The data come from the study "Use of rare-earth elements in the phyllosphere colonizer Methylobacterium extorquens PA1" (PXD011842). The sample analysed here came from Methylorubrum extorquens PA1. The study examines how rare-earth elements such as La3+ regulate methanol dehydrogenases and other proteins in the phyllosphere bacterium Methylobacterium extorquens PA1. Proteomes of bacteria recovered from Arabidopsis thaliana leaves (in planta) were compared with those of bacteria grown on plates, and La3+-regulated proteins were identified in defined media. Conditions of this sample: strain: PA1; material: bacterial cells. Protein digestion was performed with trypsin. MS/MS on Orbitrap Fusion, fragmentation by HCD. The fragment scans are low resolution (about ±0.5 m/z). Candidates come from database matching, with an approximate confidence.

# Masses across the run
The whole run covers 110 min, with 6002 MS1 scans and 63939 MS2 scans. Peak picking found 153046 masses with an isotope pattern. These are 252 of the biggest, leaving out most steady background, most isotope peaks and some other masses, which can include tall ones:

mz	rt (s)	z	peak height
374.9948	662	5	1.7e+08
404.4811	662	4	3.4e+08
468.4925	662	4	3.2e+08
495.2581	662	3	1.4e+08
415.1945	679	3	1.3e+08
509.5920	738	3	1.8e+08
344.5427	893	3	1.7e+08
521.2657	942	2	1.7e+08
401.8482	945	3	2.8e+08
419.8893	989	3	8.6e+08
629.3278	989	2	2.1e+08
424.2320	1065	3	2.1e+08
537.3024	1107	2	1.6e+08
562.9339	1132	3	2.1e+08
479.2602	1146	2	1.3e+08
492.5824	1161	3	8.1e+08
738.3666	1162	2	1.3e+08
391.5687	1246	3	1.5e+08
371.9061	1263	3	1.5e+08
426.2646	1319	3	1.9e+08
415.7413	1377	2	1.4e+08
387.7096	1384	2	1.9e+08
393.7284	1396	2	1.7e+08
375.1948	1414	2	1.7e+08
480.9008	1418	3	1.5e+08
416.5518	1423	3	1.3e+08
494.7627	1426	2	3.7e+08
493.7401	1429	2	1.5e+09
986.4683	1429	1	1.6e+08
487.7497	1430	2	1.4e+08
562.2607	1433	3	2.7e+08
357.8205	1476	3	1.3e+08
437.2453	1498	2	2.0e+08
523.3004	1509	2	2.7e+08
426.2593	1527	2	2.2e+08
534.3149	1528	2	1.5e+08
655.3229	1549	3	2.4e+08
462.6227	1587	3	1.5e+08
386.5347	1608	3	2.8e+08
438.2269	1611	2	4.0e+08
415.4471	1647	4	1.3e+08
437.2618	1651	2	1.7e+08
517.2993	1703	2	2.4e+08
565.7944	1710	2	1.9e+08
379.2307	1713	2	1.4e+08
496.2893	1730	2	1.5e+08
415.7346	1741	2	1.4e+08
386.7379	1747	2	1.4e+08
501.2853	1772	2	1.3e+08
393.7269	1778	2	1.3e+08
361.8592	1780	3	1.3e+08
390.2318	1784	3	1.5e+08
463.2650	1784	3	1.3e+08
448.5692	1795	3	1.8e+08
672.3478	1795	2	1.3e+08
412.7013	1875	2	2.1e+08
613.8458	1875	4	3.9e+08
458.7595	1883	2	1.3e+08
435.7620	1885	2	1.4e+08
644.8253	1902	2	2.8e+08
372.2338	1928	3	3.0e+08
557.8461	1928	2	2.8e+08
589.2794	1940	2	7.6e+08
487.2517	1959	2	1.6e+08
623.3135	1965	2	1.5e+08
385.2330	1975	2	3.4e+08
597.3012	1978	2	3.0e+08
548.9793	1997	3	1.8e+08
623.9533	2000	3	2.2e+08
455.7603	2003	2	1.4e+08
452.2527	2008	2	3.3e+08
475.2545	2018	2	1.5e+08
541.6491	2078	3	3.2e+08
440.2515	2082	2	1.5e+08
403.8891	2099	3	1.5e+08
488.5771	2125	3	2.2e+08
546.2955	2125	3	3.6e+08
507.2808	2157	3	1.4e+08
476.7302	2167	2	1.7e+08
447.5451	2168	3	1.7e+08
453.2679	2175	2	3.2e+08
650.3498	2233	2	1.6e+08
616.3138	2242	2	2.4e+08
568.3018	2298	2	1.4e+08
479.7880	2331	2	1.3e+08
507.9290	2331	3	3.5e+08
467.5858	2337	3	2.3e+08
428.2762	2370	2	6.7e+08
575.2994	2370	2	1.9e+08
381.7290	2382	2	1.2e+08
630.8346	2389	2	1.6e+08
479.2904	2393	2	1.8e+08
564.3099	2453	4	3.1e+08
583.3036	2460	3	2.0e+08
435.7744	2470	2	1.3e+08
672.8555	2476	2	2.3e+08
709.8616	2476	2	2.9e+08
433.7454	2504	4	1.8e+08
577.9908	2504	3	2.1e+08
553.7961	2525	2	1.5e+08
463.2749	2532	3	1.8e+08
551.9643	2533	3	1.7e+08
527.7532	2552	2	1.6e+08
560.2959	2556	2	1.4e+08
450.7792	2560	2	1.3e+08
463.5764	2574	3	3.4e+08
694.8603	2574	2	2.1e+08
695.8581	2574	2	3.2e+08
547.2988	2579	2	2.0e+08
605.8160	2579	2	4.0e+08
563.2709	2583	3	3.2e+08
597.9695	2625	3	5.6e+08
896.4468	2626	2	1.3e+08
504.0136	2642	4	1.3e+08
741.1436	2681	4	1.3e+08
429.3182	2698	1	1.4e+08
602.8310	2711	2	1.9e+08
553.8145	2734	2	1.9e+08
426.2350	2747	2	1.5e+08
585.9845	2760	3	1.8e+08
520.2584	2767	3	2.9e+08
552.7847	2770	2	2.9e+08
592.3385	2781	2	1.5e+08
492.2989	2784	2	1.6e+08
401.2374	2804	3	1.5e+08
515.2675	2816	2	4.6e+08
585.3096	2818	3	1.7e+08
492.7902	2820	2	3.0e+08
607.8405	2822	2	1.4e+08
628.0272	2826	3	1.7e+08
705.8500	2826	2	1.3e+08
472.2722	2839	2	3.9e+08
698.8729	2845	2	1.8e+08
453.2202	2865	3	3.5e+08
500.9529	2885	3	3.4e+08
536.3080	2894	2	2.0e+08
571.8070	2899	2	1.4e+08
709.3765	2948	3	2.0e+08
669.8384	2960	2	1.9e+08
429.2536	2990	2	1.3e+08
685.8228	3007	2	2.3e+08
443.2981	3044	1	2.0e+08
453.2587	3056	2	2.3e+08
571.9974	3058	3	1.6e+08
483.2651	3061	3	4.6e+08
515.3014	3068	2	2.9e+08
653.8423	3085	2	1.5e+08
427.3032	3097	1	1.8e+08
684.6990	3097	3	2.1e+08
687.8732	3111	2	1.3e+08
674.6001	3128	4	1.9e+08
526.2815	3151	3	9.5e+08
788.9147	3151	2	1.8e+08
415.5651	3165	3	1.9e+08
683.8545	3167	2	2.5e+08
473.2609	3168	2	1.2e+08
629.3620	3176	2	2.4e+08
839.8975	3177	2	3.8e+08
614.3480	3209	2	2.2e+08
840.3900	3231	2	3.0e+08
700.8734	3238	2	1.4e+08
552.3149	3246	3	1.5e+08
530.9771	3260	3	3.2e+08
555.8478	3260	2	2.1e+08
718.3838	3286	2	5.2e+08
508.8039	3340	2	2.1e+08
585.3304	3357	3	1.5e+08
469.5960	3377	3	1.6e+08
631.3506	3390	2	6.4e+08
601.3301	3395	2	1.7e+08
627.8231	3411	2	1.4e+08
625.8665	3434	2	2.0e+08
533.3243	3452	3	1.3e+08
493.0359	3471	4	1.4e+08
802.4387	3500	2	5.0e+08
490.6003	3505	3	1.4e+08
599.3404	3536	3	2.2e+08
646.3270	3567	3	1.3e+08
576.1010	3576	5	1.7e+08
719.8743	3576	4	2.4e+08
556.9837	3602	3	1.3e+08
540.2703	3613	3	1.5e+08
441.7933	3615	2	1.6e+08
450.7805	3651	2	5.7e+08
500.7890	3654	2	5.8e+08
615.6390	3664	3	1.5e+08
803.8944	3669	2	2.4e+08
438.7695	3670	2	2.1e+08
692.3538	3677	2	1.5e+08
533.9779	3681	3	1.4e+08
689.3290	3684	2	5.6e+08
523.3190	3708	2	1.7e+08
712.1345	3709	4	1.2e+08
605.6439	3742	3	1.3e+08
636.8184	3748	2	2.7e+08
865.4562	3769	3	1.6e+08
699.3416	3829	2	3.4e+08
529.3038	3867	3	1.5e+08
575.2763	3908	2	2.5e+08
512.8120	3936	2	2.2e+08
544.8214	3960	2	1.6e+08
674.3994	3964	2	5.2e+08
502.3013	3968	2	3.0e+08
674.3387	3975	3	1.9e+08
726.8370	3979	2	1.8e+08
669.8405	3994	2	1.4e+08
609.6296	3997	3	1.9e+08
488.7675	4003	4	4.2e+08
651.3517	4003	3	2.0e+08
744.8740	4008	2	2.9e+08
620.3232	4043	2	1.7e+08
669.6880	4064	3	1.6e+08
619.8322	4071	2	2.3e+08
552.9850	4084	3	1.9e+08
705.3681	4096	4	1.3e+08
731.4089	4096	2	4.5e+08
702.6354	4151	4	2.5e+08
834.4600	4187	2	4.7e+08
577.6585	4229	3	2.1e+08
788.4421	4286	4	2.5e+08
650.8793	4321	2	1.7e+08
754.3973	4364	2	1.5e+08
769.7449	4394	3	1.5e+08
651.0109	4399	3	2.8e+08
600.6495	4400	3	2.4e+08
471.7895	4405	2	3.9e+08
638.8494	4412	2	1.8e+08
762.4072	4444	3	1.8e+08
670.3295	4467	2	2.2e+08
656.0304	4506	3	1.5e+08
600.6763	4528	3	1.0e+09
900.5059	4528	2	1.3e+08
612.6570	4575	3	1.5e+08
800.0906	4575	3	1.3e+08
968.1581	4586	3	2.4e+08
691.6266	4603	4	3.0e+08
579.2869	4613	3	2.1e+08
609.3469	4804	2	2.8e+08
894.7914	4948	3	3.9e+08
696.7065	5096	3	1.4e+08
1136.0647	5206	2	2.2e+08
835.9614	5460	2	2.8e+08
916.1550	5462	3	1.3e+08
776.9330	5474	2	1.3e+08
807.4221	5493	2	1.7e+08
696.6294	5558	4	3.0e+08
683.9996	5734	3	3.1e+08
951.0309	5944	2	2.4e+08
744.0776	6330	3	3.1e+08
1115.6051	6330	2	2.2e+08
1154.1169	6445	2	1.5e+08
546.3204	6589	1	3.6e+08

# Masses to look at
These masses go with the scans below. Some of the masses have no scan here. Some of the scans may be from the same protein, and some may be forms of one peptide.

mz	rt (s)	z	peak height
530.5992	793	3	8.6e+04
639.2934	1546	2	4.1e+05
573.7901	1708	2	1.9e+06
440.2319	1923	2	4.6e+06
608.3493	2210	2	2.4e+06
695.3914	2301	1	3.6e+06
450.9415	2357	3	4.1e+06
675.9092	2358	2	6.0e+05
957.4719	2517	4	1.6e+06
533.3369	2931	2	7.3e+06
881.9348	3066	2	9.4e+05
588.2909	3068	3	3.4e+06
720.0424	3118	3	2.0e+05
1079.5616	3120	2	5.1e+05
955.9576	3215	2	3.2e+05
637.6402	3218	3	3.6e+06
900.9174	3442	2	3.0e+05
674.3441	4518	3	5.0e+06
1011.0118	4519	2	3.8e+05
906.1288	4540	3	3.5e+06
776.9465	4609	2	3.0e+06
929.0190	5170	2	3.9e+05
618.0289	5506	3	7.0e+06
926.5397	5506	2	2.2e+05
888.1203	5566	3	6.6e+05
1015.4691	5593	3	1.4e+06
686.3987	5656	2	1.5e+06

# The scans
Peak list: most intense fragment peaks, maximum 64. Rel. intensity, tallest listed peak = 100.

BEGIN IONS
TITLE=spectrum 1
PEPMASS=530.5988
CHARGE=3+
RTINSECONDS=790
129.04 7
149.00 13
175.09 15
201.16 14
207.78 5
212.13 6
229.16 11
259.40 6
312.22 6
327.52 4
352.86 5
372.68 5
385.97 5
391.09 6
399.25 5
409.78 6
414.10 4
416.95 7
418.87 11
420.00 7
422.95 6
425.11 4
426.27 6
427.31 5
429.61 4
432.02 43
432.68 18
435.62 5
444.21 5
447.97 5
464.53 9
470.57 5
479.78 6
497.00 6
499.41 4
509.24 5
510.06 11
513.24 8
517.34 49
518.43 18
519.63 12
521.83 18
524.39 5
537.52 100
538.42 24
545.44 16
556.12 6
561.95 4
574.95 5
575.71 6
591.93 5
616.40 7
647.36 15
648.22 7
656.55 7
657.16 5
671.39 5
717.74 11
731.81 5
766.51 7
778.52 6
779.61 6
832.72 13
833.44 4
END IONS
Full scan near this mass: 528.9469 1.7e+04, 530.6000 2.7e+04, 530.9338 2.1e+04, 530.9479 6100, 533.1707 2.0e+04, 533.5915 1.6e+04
Annotation: 175.09 (y1), 479.78 (b8^2), 517.34 (y5), 537.52 (b9^2), 574.95 (y11^2), 717.74 (y13^2)
ID: RREIVC(+57.02)SGDPASSR
Conf.: near certain, 99%

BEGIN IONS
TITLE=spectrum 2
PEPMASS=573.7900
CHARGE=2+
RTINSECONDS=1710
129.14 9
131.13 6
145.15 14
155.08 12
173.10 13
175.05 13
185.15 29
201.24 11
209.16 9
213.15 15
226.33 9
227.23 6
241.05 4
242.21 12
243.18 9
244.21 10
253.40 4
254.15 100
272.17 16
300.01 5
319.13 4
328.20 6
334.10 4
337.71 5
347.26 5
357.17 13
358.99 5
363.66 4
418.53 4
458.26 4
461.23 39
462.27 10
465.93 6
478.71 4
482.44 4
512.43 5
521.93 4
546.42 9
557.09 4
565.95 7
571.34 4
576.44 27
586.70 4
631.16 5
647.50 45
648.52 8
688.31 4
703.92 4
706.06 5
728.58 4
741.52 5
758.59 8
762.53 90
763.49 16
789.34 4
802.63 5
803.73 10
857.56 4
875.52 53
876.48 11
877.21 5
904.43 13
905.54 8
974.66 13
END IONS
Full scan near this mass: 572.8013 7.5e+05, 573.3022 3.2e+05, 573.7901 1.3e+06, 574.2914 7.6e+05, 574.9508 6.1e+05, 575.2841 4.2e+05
Annotation: 145.15 (a2), 155.08 (b2-H2O), 173.10 (b2), 175.05 (y1), 244.21 (a3), 254.15 (b3-H2O), 272.17 (b3), 461.23 (y4), 462.27 (y4 13C), 482.44 (b5-H2O), 571.34 (b6), 576.44 (y5), 647.50 (y6), 648.52 (y6 13C), 762.53 (y7), 763.49 (y7 13C), 857.56 (y8-H2O), 875.52 (y8), 876.48 (y8 13C), 974.66 (y9)
ID: ATVLDADGTQR
Conf.: near certain, 99%

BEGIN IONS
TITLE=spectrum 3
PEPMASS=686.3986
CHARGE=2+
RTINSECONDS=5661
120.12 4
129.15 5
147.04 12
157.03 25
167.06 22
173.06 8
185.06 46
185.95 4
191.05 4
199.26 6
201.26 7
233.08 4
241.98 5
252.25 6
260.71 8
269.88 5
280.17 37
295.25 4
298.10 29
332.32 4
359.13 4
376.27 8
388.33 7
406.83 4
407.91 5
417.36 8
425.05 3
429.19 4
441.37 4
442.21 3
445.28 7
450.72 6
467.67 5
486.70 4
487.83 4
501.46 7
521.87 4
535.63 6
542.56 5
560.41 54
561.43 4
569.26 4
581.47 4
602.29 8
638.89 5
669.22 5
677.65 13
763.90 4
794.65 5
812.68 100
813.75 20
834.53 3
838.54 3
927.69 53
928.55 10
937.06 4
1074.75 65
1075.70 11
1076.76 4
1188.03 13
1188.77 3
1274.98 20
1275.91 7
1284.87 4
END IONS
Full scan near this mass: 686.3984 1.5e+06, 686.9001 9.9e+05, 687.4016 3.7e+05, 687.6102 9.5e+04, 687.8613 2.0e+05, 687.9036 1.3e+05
Annotation: 120.12 (immonium F), 129.15 (y1-H2O), 147.04 (y1), 157.03 (a2), 167.06 (b2-H2O), 185.06 (b2), 280.17 (b3-H2O), 298.10 (b3), 388.33 (y4), 406.83 (y8^2), 417.36 (a4), 445.28 (b4), 501.46 (y5), 560.41 (b5), 561.43 (b5 13C), 602.29 (y6), 677.65 (p-H2O^2), 794.65 (y8-H2O), 812.68 (y8), 813.75 (y8 13C), 927.69 (y9), 928.55 (y9 13C), 1074.75 (y10), 1075.70 (y10 13C), 1188.03 (y11), 1274.98 (y12), 1275.91 (y12 13C)
ID: PSIFDPITLGALK
Conf.: near certain, 99%

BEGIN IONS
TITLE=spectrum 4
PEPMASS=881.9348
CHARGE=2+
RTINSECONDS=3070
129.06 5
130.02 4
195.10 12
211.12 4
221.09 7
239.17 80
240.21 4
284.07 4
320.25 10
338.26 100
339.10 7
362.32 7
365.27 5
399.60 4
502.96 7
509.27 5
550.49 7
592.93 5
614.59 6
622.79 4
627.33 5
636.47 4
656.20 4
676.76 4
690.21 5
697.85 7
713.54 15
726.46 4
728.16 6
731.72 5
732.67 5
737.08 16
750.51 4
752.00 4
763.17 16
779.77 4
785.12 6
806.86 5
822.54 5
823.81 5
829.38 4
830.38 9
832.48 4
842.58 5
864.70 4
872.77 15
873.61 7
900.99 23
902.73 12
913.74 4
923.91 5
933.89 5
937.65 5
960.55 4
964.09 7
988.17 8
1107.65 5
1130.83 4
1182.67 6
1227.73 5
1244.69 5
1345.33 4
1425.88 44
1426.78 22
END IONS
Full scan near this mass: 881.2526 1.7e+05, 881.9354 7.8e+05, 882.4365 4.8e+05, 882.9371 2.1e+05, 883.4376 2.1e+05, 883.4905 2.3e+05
Annotation: 211.12 (a2), 221.09 (b2-H2O), 239.17 (b2), 320.25 (b3-H2O), 338.26 (b3), 713.54 (y12^2), 763.17 (y13^2), 829.38 (y6), 872.77 (p-H2O^2), 1227.73 (y10), 1425.88 (y12), 1426.78 (y12 13C)
ID: THVPTPVMAEYYAQR
Conf.: very likely, 90%

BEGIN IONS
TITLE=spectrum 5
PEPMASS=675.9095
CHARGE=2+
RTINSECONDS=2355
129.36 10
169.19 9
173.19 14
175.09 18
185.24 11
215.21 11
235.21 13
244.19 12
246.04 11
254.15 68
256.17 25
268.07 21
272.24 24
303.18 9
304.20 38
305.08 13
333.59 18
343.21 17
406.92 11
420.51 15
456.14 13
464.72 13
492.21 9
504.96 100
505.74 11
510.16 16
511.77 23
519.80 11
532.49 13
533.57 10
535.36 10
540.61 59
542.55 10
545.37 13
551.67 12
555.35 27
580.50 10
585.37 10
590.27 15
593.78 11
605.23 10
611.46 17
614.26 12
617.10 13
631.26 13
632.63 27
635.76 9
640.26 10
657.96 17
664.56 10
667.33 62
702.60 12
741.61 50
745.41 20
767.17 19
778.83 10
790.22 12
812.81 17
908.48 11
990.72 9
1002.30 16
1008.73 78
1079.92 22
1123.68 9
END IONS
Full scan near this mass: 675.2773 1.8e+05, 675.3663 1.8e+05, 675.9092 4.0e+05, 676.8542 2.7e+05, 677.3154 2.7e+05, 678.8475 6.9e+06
Annotation: 173.19 (b2), 175.09 (y1), 244.19 (a3), 254.15 (b3-H2O), 272.24 (b3), 304.20 (y2), 343.21 (b4), 406.92 (y7^2), 504.96 (y9^2), 540.61 (y10^2), 545.37 (y4), 667.33 (p-H2O^2), 741.61 (y6), 990.72 (y9-H2O), 1008.73 (y9), 1079.92 (y10)
ID: ATVAPVAPVIKER
Conf.: near certain, 99%

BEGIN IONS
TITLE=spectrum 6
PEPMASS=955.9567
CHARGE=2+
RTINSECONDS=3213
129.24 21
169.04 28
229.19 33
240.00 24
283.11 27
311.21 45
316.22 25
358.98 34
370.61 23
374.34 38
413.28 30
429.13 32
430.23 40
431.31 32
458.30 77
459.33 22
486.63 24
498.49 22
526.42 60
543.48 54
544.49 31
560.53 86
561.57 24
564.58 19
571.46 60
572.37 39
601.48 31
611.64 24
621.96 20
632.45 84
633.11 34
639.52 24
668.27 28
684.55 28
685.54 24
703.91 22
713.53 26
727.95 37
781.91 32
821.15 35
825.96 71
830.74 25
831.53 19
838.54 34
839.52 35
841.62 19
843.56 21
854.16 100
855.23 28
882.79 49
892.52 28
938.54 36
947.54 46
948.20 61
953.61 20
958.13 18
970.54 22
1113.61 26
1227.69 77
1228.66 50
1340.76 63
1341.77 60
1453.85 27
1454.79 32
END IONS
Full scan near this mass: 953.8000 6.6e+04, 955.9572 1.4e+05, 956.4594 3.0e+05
Annotation: 129.24 (y1-H2O), 374.34 (y3), 458.30 (b5), 459.33 (b5 13C), 560.53 (y5), 561.57 (y5 13C), 571.46 (b6), 684.55 (b7), 838.54 (y7), 854.16 (y15^2), 882.79 (y16^2), 953.61 (y8), 1113.61 (y9), 1227.69 (y10), 1228.66 (y10 13C), 1340.76 (y11), 1341.77 (y11 13C), 1453.85 (y12)
ID: FGGPVILNC(+57.02)DYDGERAK
Conf.: near certain, 99%

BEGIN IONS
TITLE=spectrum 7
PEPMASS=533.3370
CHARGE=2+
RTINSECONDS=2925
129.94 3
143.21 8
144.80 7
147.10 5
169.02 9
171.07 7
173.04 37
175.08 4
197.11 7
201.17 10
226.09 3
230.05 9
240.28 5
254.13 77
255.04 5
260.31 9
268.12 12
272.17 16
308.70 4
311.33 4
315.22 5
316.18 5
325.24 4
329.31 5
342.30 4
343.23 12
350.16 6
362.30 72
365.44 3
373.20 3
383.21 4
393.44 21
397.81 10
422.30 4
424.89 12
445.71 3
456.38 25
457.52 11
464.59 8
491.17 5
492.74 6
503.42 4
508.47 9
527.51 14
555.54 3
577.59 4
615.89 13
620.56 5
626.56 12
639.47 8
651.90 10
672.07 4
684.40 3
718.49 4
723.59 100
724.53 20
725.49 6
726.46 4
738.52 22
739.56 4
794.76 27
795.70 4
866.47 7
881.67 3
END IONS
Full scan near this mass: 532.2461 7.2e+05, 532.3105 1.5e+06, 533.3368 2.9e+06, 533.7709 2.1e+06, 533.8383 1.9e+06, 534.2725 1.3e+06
Compared with scan 5, the neutral mass is about 285.14 Da lighter. Recurring here: that scan's b2, b3 and b4. Shifted by that mass, divided by the ion's charge: scan 5's y4 to 260.31 (y2 here), y6 to 456.38 (y4 here), y9 to 723.59 (y7 here), y9^2 to 362.30 (y7^2 here), y10 to 794.76 (y8 here).
Annotation: 147.10 (y1), 173.04 (b2), 254.13 (b3-H2O), 260.31 (y2), 272.17 (b3), 315.22 (a4), 325.24 (b4-H2O), 342.30 (y3-NH3), 343.23 (b4), 362.30 (y7^2), 397.81 (y8^2), 422.30 (b5-H2O), 456.38 (y4), 527.51 (y5), 626.56 (y6), 723.59 (y7), 724.53 (y7 13C), 794.76 (y8), 795.70 (y8 13C)
ID: ATVAPVAPVIK
Conf.: near certain, 99%

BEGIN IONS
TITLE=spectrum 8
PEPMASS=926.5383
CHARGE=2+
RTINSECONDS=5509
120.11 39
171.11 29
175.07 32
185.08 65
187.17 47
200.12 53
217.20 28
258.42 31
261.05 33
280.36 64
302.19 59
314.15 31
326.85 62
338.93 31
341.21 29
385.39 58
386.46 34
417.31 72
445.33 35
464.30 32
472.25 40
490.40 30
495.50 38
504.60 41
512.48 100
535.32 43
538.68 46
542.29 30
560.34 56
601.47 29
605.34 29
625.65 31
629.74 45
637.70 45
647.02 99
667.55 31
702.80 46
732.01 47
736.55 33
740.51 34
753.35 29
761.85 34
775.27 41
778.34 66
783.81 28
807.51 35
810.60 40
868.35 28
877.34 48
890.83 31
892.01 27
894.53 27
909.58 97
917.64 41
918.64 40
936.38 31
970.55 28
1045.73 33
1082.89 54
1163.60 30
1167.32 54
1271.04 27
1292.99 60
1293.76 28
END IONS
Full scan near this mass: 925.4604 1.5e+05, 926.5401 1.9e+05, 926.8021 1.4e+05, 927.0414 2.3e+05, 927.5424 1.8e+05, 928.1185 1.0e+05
Relative to scan 3, the neutral mass is about 480.28 Da heavier. Recurring here: that scan's b2, b4 and b5. Shifted by that mass, divided by the ion's charge: that scan's y4 to 868.35 (y8 here), y6 to 1082.89 (y10 here), y8 to 1292.99 (y12 here), y8^2 to 647.02 (y12^2 here).
Annotation: 120.11 (immonium F), 175.07 (y1), 185.08 (b2), 280.36 (b3-H2O), 445.33 (b4), 542.29 (b5-H2O), 560.34 (b5), 647.02 (y12^2), 740.51 (y6), 778.34 (y14^2), 868.35 (y8), 917.64 (p-H2O^2), 1082.89 (y10), 1292.99 (y12)
ID: PSIFDPITLGALKLPNR
Conf.: near certain, 99%

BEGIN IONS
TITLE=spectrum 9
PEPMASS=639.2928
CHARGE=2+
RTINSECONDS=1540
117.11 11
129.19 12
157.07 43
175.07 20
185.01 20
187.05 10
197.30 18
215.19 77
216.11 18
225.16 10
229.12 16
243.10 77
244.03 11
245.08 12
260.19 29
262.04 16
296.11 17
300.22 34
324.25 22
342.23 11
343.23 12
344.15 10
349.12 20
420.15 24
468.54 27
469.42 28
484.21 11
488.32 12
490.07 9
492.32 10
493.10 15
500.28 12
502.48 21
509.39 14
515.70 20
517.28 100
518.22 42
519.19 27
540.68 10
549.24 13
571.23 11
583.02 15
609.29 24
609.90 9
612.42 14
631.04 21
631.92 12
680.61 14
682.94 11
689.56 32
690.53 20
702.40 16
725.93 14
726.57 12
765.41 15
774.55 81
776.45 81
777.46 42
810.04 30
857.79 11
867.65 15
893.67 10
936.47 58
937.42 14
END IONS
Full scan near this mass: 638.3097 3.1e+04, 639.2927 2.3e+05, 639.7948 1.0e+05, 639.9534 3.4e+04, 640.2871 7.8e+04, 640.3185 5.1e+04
Annotation: 157.07 (y1-H2O), 175.07 (y1), 215.19 (a2), 225.16 (b2-H2O), 243.10 (b2), 262.04 (y2), 324.25 (b3-H2O), 342.23 (b3), 349.12 (y3), 420.15 (y4), 484.21 (b4-H2O), 500.28 (y5-NH3), 517.28 (y5), 518.22 (y5 13C), 571.23 (b5-H2O), 689.56 (y7), 776.45 (y8), 777.46 (y8 13C), 936.47 (y9), 937.42 (y9 13C)
ID: EIVC(+57.02)SGDPASSR
Conf.: near certain, 99%

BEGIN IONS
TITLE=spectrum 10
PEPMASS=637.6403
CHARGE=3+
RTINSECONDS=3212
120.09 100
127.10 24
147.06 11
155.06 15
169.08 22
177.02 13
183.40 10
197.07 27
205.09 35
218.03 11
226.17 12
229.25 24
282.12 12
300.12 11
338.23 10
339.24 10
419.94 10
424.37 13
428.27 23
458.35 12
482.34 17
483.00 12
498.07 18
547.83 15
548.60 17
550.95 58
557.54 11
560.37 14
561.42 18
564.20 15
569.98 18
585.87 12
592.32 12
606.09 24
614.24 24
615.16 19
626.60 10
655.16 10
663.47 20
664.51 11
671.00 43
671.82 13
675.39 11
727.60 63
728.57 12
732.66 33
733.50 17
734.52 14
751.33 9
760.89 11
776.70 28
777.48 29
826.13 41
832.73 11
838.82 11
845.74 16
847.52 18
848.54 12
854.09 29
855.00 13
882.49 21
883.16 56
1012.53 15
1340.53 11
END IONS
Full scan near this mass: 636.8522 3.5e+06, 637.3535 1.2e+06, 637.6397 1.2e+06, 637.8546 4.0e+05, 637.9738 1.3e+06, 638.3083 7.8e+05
The same neutral mass as scan 6, in a different charge state and at about the same time. Recurring here: that scan's b5, y5, y11, y15^2 and y16^2.
Annotation: 120.09 (immonium F), 147.06 (y1), 177.02 (a2), 205.09 (b2), 218.03 (y2), 338.23 (y6^2), 419.94 (y7^2), 458.35 (b5), 550.95 (y14^3), 557.54 (y9^2), 560.37 (y5), 614.24 (y10^2), 671.00 (y11^2), 675.39 (y6), 727.60 (y12^2), 847.52 (b15^2), 854.09 (y15^2), 882.49 (y16^2), 883.16 (b16^2), 1340.53 (y11)
ID: FGGPVILNC(+57.02)DYDGERAK
Conf.: near certain, 99%

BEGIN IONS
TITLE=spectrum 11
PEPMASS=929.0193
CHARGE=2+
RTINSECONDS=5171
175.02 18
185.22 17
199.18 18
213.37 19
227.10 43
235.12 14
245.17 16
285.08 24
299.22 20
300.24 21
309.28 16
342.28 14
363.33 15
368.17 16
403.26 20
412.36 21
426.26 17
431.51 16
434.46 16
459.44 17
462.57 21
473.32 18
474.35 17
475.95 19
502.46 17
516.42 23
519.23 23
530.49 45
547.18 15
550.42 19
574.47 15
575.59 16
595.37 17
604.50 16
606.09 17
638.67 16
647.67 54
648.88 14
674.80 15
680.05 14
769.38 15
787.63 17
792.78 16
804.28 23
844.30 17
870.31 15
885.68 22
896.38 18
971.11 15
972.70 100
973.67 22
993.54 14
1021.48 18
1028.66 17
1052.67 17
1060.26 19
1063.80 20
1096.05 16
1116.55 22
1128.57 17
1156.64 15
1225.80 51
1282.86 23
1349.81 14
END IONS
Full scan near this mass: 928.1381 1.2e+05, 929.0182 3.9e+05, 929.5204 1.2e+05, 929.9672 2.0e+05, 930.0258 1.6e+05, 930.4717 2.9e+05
Annotation: 235.12 (b2), 363.33 (b4), 434.46 (a5), 550.42 (y4), 575.59 (b6), 604.50 (a7), 647.67 (y5), 885.68 (b10), 972.70 (y8), 973.67 (y8 13C), 1063.80 (b12-H2O), 1225.80 (y11), 1282.86 (y12)
ID: AYAGVLGPGVPVEPYLVR
Conf.: likely, 65%
Competing matches: AYAGVLGPGVPVEPYIVR (long shot, 35%)
I/L variants: identical fragment masses.

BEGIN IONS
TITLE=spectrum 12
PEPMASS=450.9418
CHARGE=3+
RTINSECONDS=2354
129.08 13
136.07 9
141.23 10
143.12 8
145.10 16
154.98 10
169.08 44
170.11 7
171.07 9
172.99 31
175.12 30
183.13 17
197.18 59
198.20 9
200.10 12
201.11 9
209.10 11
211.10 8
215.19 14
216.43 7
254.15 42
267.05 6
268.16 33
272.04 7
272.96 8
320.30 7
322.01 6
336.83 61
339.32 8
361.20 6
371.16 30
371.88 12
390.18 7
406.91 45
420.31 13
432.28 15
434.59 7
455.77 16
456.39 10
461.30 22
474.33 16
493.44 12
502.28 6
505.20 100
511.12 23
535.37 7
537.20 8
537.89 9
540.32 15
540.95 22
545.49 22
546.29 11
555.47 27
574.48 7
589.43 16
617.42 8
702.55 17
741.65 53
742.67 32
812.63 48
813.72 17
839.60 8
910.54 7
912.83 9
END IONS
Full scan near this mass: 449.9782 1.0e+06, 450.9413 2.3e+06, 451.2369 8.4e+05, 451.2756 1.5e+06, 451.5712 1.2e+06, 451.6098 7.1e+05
The same neutral mass as scan 5, in a different charge state and at about the same time. Shared peaks include that scan's b2, y1, y4, y6, y7^2, y9^2 and y10^2.
Annotation: 172.99 (b2), 175.12 (y1), 371.16 (y6^2), 406.91 (y7^2), 432.28 (y3), 456.39 (y8^2), 505.20 (y9^2), 540.32 (y10^2), 545.49 (y4), 546.29 (y4 13C), 741.65 (y6), 742.67 (y6 13C), 812.63 (y7), 813.72 (y7 13C)
ID: ATVAPVAPVIKER
Conf.: near certain, 99%

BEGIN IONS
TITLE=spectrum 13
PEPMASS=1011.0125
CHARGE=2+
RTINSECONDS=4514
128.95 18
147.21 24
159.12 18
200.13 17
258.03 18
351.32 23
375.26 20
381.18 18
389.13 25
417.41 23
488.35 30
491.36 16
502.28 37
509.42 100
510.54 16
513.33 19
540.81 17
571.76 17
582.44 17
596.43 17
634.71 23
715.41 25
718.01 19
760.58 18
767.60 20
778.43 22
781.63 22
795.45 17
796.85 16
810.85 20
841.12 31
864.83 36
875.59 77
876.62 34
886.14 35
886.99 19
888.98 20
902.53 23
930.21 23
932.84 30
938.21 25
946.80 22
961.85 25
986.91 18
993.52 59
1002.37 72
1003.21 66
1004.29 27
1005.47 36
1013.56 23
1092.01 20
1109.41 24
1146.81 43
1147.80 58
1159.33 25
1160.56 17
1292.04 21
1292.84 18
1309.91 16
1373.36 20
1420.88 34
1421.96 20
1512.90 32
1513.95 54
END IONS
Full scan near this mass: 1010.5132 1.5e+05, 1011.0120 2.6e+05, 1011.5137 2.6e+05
Annotation: 147.21 (y1), 351.32 (y3), 488.35 (b5), 491.36 (y5-H2O), 509.42 (y5), 510.54 (y5 13C), 760.58 (y8-H2O), 767.60 (y14^2), 778.43 (y8), 841.12 (y15^2), 875.59 (y9), 876.62 (y9 13C), 938.21 (b18^2), 961.85 (y18^2), 1002.37 (p-H2O^2), 1146.81 (b10), 1420.88 (y13), 1421.96 (y13 13C), 1512.90 (b14)
ID: VGLAFIEMREPGPDGTFGK
Conf.: near certain, 99%

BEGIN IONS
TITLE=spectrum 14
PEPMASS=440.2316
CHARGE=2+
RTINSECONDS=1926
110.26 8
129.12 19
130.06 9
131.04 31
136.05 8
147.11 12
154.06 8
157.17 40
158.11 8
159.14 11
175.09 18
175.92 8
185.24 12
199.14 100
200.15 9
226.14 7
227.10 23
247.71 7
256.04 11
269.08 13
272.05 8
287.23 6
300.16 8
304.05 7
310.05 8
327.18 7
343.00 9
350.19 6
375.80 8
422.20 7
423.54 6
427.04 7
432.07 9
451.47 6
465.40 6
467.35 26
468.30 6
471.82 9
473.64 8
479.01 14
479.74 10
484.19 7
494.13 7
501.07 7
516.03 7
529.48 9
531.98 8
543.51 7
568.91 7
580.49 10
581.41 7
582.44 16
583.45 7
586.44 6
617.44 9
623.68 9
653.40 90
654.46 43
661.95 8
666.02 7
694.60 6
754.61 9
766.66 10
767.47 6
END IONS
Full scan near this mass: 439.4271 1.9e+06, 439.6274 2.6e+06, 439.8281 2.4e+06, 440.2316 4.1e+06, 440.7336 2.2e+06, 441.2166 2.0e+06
Annotation: 136.05 (immonium Y), 157.17 (y1-H2O), 175.09 (y1), 199.14 (a2), 227.10 (b2), 287.23 (y2-NH3), 467.35 (y3), 468.30 (y3 13C), 582.44 (y4), 583.45 (y4 13C), 653.40 (y5), 654.46 (y5 13C), 766.66 (y6), 767.47 (y6 13C)
ID: LIADYER
Conf.: near certain, 99%

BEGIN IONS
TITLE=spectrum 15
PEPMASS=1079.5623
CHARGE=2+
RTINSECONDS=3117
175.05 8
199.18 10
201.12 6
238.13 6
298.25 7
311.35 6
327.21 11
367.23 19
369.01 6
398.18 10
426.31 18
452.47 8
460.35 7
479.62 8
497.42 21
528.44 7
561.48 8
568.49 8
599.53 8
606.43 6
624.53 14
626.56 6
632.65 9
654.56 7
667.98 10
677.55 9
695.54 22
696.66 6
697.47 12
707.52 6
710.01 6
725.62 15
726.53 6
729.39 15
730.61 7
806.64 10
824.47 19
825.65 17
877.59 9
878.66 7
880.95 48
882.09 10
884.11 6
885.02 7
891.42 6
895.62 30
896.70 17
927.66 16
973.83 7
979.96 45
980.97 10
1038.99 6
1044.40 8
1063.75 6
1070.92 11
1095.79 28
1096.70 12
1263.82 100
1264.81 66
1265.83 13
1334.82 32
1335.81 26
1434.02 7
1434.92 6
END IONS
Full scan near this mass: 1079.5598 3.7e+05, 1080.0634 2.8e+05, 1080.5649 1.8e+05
Annotation: 201.12 (b2), 298.25 (b3), 460.35 (y4), 561.48 (y5), 626.56 (a7), 632.65 (y13^2 or y6), 654.56 (b7), 667.98 (y14^2), 697.47 (a8), 707.52 (b8-H2O), 725.62 (b8), 726.53 (b8 13C), 729.39 (y7), 806.64 (b9-H2O), 824.47 (b9), 877.59 (b10-H2O), 880.95 (y19^2), 895.62 (b10), 896.70 (b10 13C), 927.66 (y9), 979.96 (y21^2), 1044.40 (y22^2), 1063.75 (b12), 1070.92 (p-H2O^2), 1095.79 (y11), 1096.70 (y11 13C), 1263.82 (y13), 1264.81 (y13 13C), 1334.82 (y14), 1335.81 (y14 13C), 1434.02 (y15), 1434.92 (y15 13C)
ID: AEPTPASAVAPAPAPTPATGEVR
Conf.: near certain, 99%

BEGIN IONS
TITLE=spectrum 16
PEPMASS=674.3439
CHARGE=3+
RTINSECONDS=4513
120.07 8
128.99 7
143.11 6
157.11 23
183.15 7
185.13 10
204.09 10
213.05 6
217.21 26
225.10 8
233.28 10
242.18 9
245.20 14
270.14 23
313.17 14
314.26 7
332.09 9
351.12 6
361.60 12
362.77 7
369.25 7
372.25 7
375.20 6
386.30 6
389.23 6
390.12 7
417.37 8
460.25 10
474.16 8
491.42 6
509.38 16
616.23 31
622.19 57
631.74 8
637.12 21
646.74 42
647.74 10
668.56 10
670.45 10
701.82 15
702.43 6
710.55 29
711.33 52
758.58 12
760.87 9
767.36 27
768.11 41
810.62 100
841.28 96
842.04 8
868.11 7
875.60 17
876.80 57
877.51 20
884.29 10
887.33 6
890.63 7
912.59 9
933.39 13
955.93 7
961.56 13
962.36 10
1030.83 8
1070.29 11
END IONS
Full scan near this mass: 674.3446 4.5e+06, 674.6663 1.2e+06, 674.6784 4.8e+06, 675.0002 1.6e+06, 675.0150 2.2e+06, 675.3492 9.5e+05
The same neutral mass as scan 13, in a different charge state and at about the same time. The peaks in common include scan 13's y3, y9, y14^2, y15^2 and y18^2.
Annotation: 120.07 (immonium F), 157.11 (b2), 204.09 (y2), 242.18 (a3), 270.14 (b3), 351.12 (y3), 491.42 (y5-H2O), 509.38 (y5 or b9^2), 622.19 (b11^2), 646.74 (y12^2), 668.56 (p-H2O^3), 711.33 (y13^2), 758.58 (y14-H2O^2), 767.36 (y14^2), 841.28 (y15^2), 875.60 (y9), 876.80 (y16^2), 933.39 (y17^2), 961.56 (y18^2)
ID: VGLAFIEMREPGPDGTFGK
Conf.: near certain, 99%

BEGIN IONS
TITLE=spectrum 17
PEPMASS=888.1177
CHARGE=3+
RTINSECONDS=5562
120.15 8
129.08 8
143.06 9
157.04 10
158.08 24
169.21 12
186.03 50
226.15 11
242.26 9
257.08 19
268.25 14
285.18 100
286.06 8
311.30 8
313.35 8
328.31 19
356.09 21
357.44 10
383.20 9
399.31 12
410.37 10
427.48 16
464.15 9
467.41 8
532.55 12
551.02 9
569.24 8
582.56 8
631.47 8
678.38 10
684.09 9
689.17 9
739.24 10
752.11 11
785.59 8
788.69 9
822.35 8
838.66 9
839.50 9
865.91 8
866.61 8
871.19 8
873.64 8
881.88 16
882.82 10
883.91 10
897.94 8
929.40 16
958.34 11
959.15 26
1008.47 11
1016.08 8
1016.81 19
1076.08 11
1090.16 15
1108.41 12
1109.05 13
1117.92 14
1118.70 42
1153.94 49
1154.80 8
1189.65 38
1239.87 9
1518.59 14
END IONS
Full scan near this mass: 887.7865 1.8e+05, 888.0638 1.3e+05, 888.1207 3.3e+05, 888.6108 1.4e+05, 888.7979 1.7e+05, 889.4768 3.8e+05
Annotation: 120.15 (immonium F), 157.04 (y1-H2O), 158.08 (a2 or y1-NH3), 186.03 (b2), 257.08 (a3), 285.18 (b3), 356.09 (b4), 399.31 (a5), 467.41 (b6-NH3), 631.47 (b7), 678.38 (y18^3), 959.15 (y17^2), 1016.81 (y18^2), 1090.16 (y19^2), 1118.70 (y20^2), 1153.94 (y21^2), 1189.65 (y22^2)
ID: NAVAAGFDGVQIHAAN(+0.98)GYLLDEFIR
Conf.: toss-up, 45%
Competing matches: NAVAAGFDGVQ(+0.98)IHAANGYLLDEFIR (toss-up, 40%)
These differ only in where the modification sits.

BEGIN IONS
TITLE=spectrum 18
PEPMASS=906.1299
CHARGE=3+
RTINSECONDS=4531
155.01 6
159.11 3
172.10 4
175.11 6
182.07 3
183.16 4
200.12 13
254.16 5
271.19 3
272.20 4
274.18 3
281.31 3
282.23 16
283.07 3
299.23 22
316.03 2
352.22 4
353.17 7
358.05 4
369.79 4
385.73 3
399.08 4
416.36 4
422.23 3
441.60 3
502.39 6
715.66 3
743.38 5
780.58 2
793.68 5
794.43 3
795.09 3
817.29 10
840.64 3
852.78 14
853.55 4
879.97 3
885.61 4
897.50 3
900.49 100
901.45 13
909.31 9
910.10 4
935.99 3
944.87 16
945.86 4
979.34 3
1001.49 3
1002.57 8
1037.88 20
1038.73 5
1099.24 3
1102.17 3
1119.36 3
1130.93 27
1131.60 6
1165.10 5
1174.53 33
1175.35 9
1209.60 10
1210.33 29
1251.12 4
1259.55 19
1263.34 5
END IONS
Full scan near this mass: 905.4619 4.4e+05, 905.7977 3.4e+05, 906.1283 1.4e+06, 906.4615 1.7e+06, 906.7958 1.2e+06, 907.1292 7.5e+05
Annotation: 172.10 (a2), 175.11 (y1), 183.16 (b2-NH3), 200.12 (b2), 271.19 (a3), 272.20 (y2-H2O), 282.23 (b3-NH3), 299.23 (b3), 352.22 (b4-H2O), 353.17 (b4-NH3), 502.39 (y4), 743.38 (y13^2), 817.29 (y14^2), 852.78 (y15^2 or b17^2), 909.31 (y16^2 or b18^2), 944.87 (y17^2 or b19^2), 1037.88 (y19^2), 1102.17 (y20^2), 1130.93 (y21^2), 1174.53 (y22^2), 1209.60 (y23^2), 1259.55 (y24^2)
ID: QAVASGEADAIAFGRPYIANPDLVDR
Conf.: near certain, 99%

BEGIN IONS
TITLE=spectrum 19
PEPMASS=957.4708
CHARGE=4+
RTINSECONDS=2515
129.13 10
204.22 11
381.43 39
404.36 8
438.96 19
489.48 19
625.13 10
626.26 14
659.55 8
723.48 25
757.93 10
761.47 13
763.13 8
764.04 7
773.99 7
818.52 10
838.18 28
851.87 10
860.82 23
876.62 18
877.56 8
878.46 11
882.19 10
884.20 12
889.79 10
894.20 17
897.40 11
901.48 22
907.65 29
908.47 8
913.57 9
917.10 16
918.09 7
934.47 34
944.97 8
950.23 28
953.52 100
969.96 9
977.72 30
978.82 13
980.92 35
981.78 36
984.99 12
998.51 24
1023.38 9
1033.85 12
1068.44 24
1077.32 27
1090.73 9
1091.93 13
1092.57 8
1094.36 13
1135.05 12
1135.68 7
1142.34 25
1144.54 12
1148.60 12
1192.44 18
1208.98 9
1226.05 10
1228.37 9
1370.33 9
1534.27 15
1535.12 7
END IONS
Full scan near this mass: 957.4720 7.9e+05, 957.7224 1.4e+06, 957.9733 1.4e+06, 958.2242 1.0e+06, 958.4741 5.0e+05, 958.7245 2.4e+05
Annotation: -
ID: unidentified

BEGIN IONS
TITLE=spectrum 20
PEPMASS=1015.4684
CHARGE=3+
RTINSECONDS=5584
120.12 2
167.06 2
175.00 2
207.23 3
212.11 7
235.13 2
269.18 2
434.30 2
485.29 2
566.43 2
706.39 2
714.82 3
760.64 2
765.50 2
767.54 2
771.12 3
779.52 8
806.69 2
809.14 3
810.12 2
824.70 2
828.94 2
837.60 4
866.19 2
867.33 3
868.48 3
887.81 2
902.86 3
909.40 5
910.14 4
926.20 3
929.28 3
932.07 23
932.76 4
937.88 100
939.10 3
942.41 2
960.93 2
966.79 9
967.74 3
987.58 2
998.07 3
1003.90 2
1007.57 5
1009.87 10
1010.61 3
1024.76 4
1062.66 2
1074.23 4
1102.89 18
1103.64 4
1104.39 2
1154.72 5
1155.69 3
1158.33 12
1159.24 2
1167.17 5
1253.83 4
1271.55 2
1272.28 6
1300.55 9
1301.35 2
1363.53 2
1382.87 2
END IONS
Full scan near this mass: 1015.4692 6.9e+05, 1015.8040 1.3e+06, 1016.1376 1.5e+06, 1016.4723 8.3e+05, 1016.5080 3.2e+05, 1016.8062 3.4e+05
Annotation: 207.23 (a2), 566.43 (y4), 760.64 (y13^2), 809.14 (y14^2), 837.60 (y7), 866.19 (y15^2), 937.88 (y26^3), 966.79 (y27^3), 1007.57 (y9), 1009.87 (p-H2O^3), 1024.76 (y18^2), 1074.23 (y19^2), 1102.89 (y20^2), 1154.72 (y10), 1155.69 (y10 13C), 1253.83 (y11), 1300.55 (y24^2), 1382.87 (y12)
ID: FSPNGPIQGVDDSNPHEVFGLAAEMMER
Conf.: near certain, 99%

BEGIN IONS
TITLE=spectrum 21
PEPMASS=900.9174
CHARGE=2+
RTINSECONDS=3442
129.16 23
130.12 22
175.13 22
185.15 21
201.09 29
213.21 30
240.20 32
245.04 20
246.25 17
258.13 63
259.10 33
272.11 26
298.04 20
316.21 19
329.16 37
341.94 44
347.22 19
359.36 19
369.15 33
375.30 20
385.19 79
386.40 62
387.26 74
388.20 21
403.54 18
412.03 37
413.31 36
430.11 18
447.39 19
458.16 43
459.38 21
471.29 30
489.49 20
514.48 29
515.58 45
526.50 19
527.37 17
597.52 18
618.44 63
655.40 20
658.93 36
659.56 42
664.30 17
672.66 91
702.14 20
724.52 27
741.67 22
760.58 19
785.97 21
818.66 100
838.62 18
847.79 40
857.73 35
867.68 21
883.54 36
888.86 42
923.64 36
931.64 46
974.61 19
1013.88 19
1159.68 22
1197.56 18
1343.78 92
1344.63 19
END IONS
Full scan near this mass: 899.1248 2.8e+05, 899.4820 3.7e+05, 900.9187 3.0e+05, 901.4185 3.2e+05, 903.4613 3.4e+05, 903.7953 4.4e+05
Annotation: 175.13 (y1), 246.25 (y2), 272.11 (b3), 359.36 (a4), 387.26 (b4), 388.20 (b4 13C), 489.49 (y4), 618.44 (y5), 672.66 (y12^2), 818.66 (y7), 931.64 (y8), 1159.68 (y10), 1343.78 (y12), 1344.63 (y12 13C)
ID: AAEDAPSDLIEAEDQAR
Conf.: near certain, 99%

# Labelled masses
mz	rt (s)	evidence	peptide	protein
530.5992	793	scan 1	RREIVC(+57.02)SGDPASSR	PBP1A family penicillin-binding protein (A0AAX3WGP0)
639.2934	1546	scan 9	EIVC(+57.02)SGDPASSR	PBP1A family penicillin-binding protein (A0AAX3WGP0)
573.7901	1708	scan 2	ATVLDADGTQR	ubiB
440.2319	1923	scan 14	LIADYER	Alkene reductase (A0A2N9AT55)
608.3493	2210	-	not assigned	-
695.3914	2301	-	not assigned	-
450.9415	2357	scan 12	ATVAPVAPVIKER	Alkene reductase (A0A2N9AT55)
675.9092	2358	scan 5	ATVAPVAPVIKER	Alkene reductase (A0A2N9AT55)
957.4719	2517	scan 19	not assigned	-
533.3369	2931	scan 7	ATVAPVAPVIK	Alkene reductase (A0A2N9AT55)
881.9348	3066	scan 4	THVPTPVMAEYYAQR	Alkene reductase (A0A2N9AT55)
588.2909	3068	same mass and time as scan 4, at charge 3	THVPTPVMAEYYAQR	Alkene reductase (A0A2N9AT55)
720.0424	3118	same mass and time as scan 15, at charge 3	AEPTPASAVAPAPAPTPATGEVR	a variant or close relative of PBP1A family penicillin-binding protein (A0AAX3WGP0)
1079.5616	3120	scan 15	AEPTPASAVAPAPAPTPATGEVR	a variant or close relative of PBP1A family penicillin-binding protein (A0AAX3WGP0)
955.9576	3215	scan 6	FGGPVILNC(+57.02)DYDGERAK	Alkene reductase (A0A2N9AT55)
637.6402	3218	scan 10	FGGPVILNC(+57.02)DYDGERAK	Alkene reductase (A0A2N9AT55)
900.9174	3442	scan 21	AAEDAPSDLIEAEDQAR	PBP1A family penicillin-binding protein (A0AAX3WGP0)
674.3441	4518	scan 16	VGLAFIEMREPGPDGTFGK	Alkene reductase (A0A2N9AT55)
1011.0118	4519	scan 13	VGLAFIEMREPGPDGTFGK	Alkene reductase (A0A2N9AT55)
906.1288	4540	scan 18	QAVASGEADAIAFGRPYIANPDLVDR	Alkene reductase (A0A2N9AT55)
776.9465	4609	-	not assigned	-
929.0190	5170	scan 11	AYAGVLGPGVPVEPYLVR (I or L uncertain)	PBP1A family penicillin-binding protein (A0AAX3WGP0)
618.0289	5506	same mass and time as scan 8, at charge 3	PSIFDPITLGALKLPNR	Alkene reductase (A0A2N9AT55)
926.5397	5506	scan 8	PSIFDPITLGALKLPNR	Alkene reductase (A0A2N9AT55)
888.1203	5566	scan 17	NAVAAGFDGVQIHAAN(+0.98)GYLLDEFIR (site uncertain)	Alkene reductase (A0A2N9AT55)
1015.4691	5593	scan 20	FSPNGPIQGVDDSNPHEVFGLAAEMMER	Alkene reductase (A0A2N9AT55)
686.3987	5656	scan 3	PSIFDPITLGALK	Alkene reductase (A0A2N9AT55)

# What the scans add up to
- Scans 1, 9, 11, 15 and 21: 5 peptides of PBP1A family penicillin-binding protein (KEC54_03840, A0AAX3WGP0, Methylorubrum extorquens) or of its close relatives.
- Scans 3, 4, 5, 6, 7, 8, 10, 12, 13, 14, 16, 17, 18 and 20: 11 peptides of Alkene reductase (KEC54_11700, A0A2N9AT55, Methylorubrum extorquens). These scans cover residues 2-18, 32-46, 151-157, 161-185 and 226-328 of its 362 residues.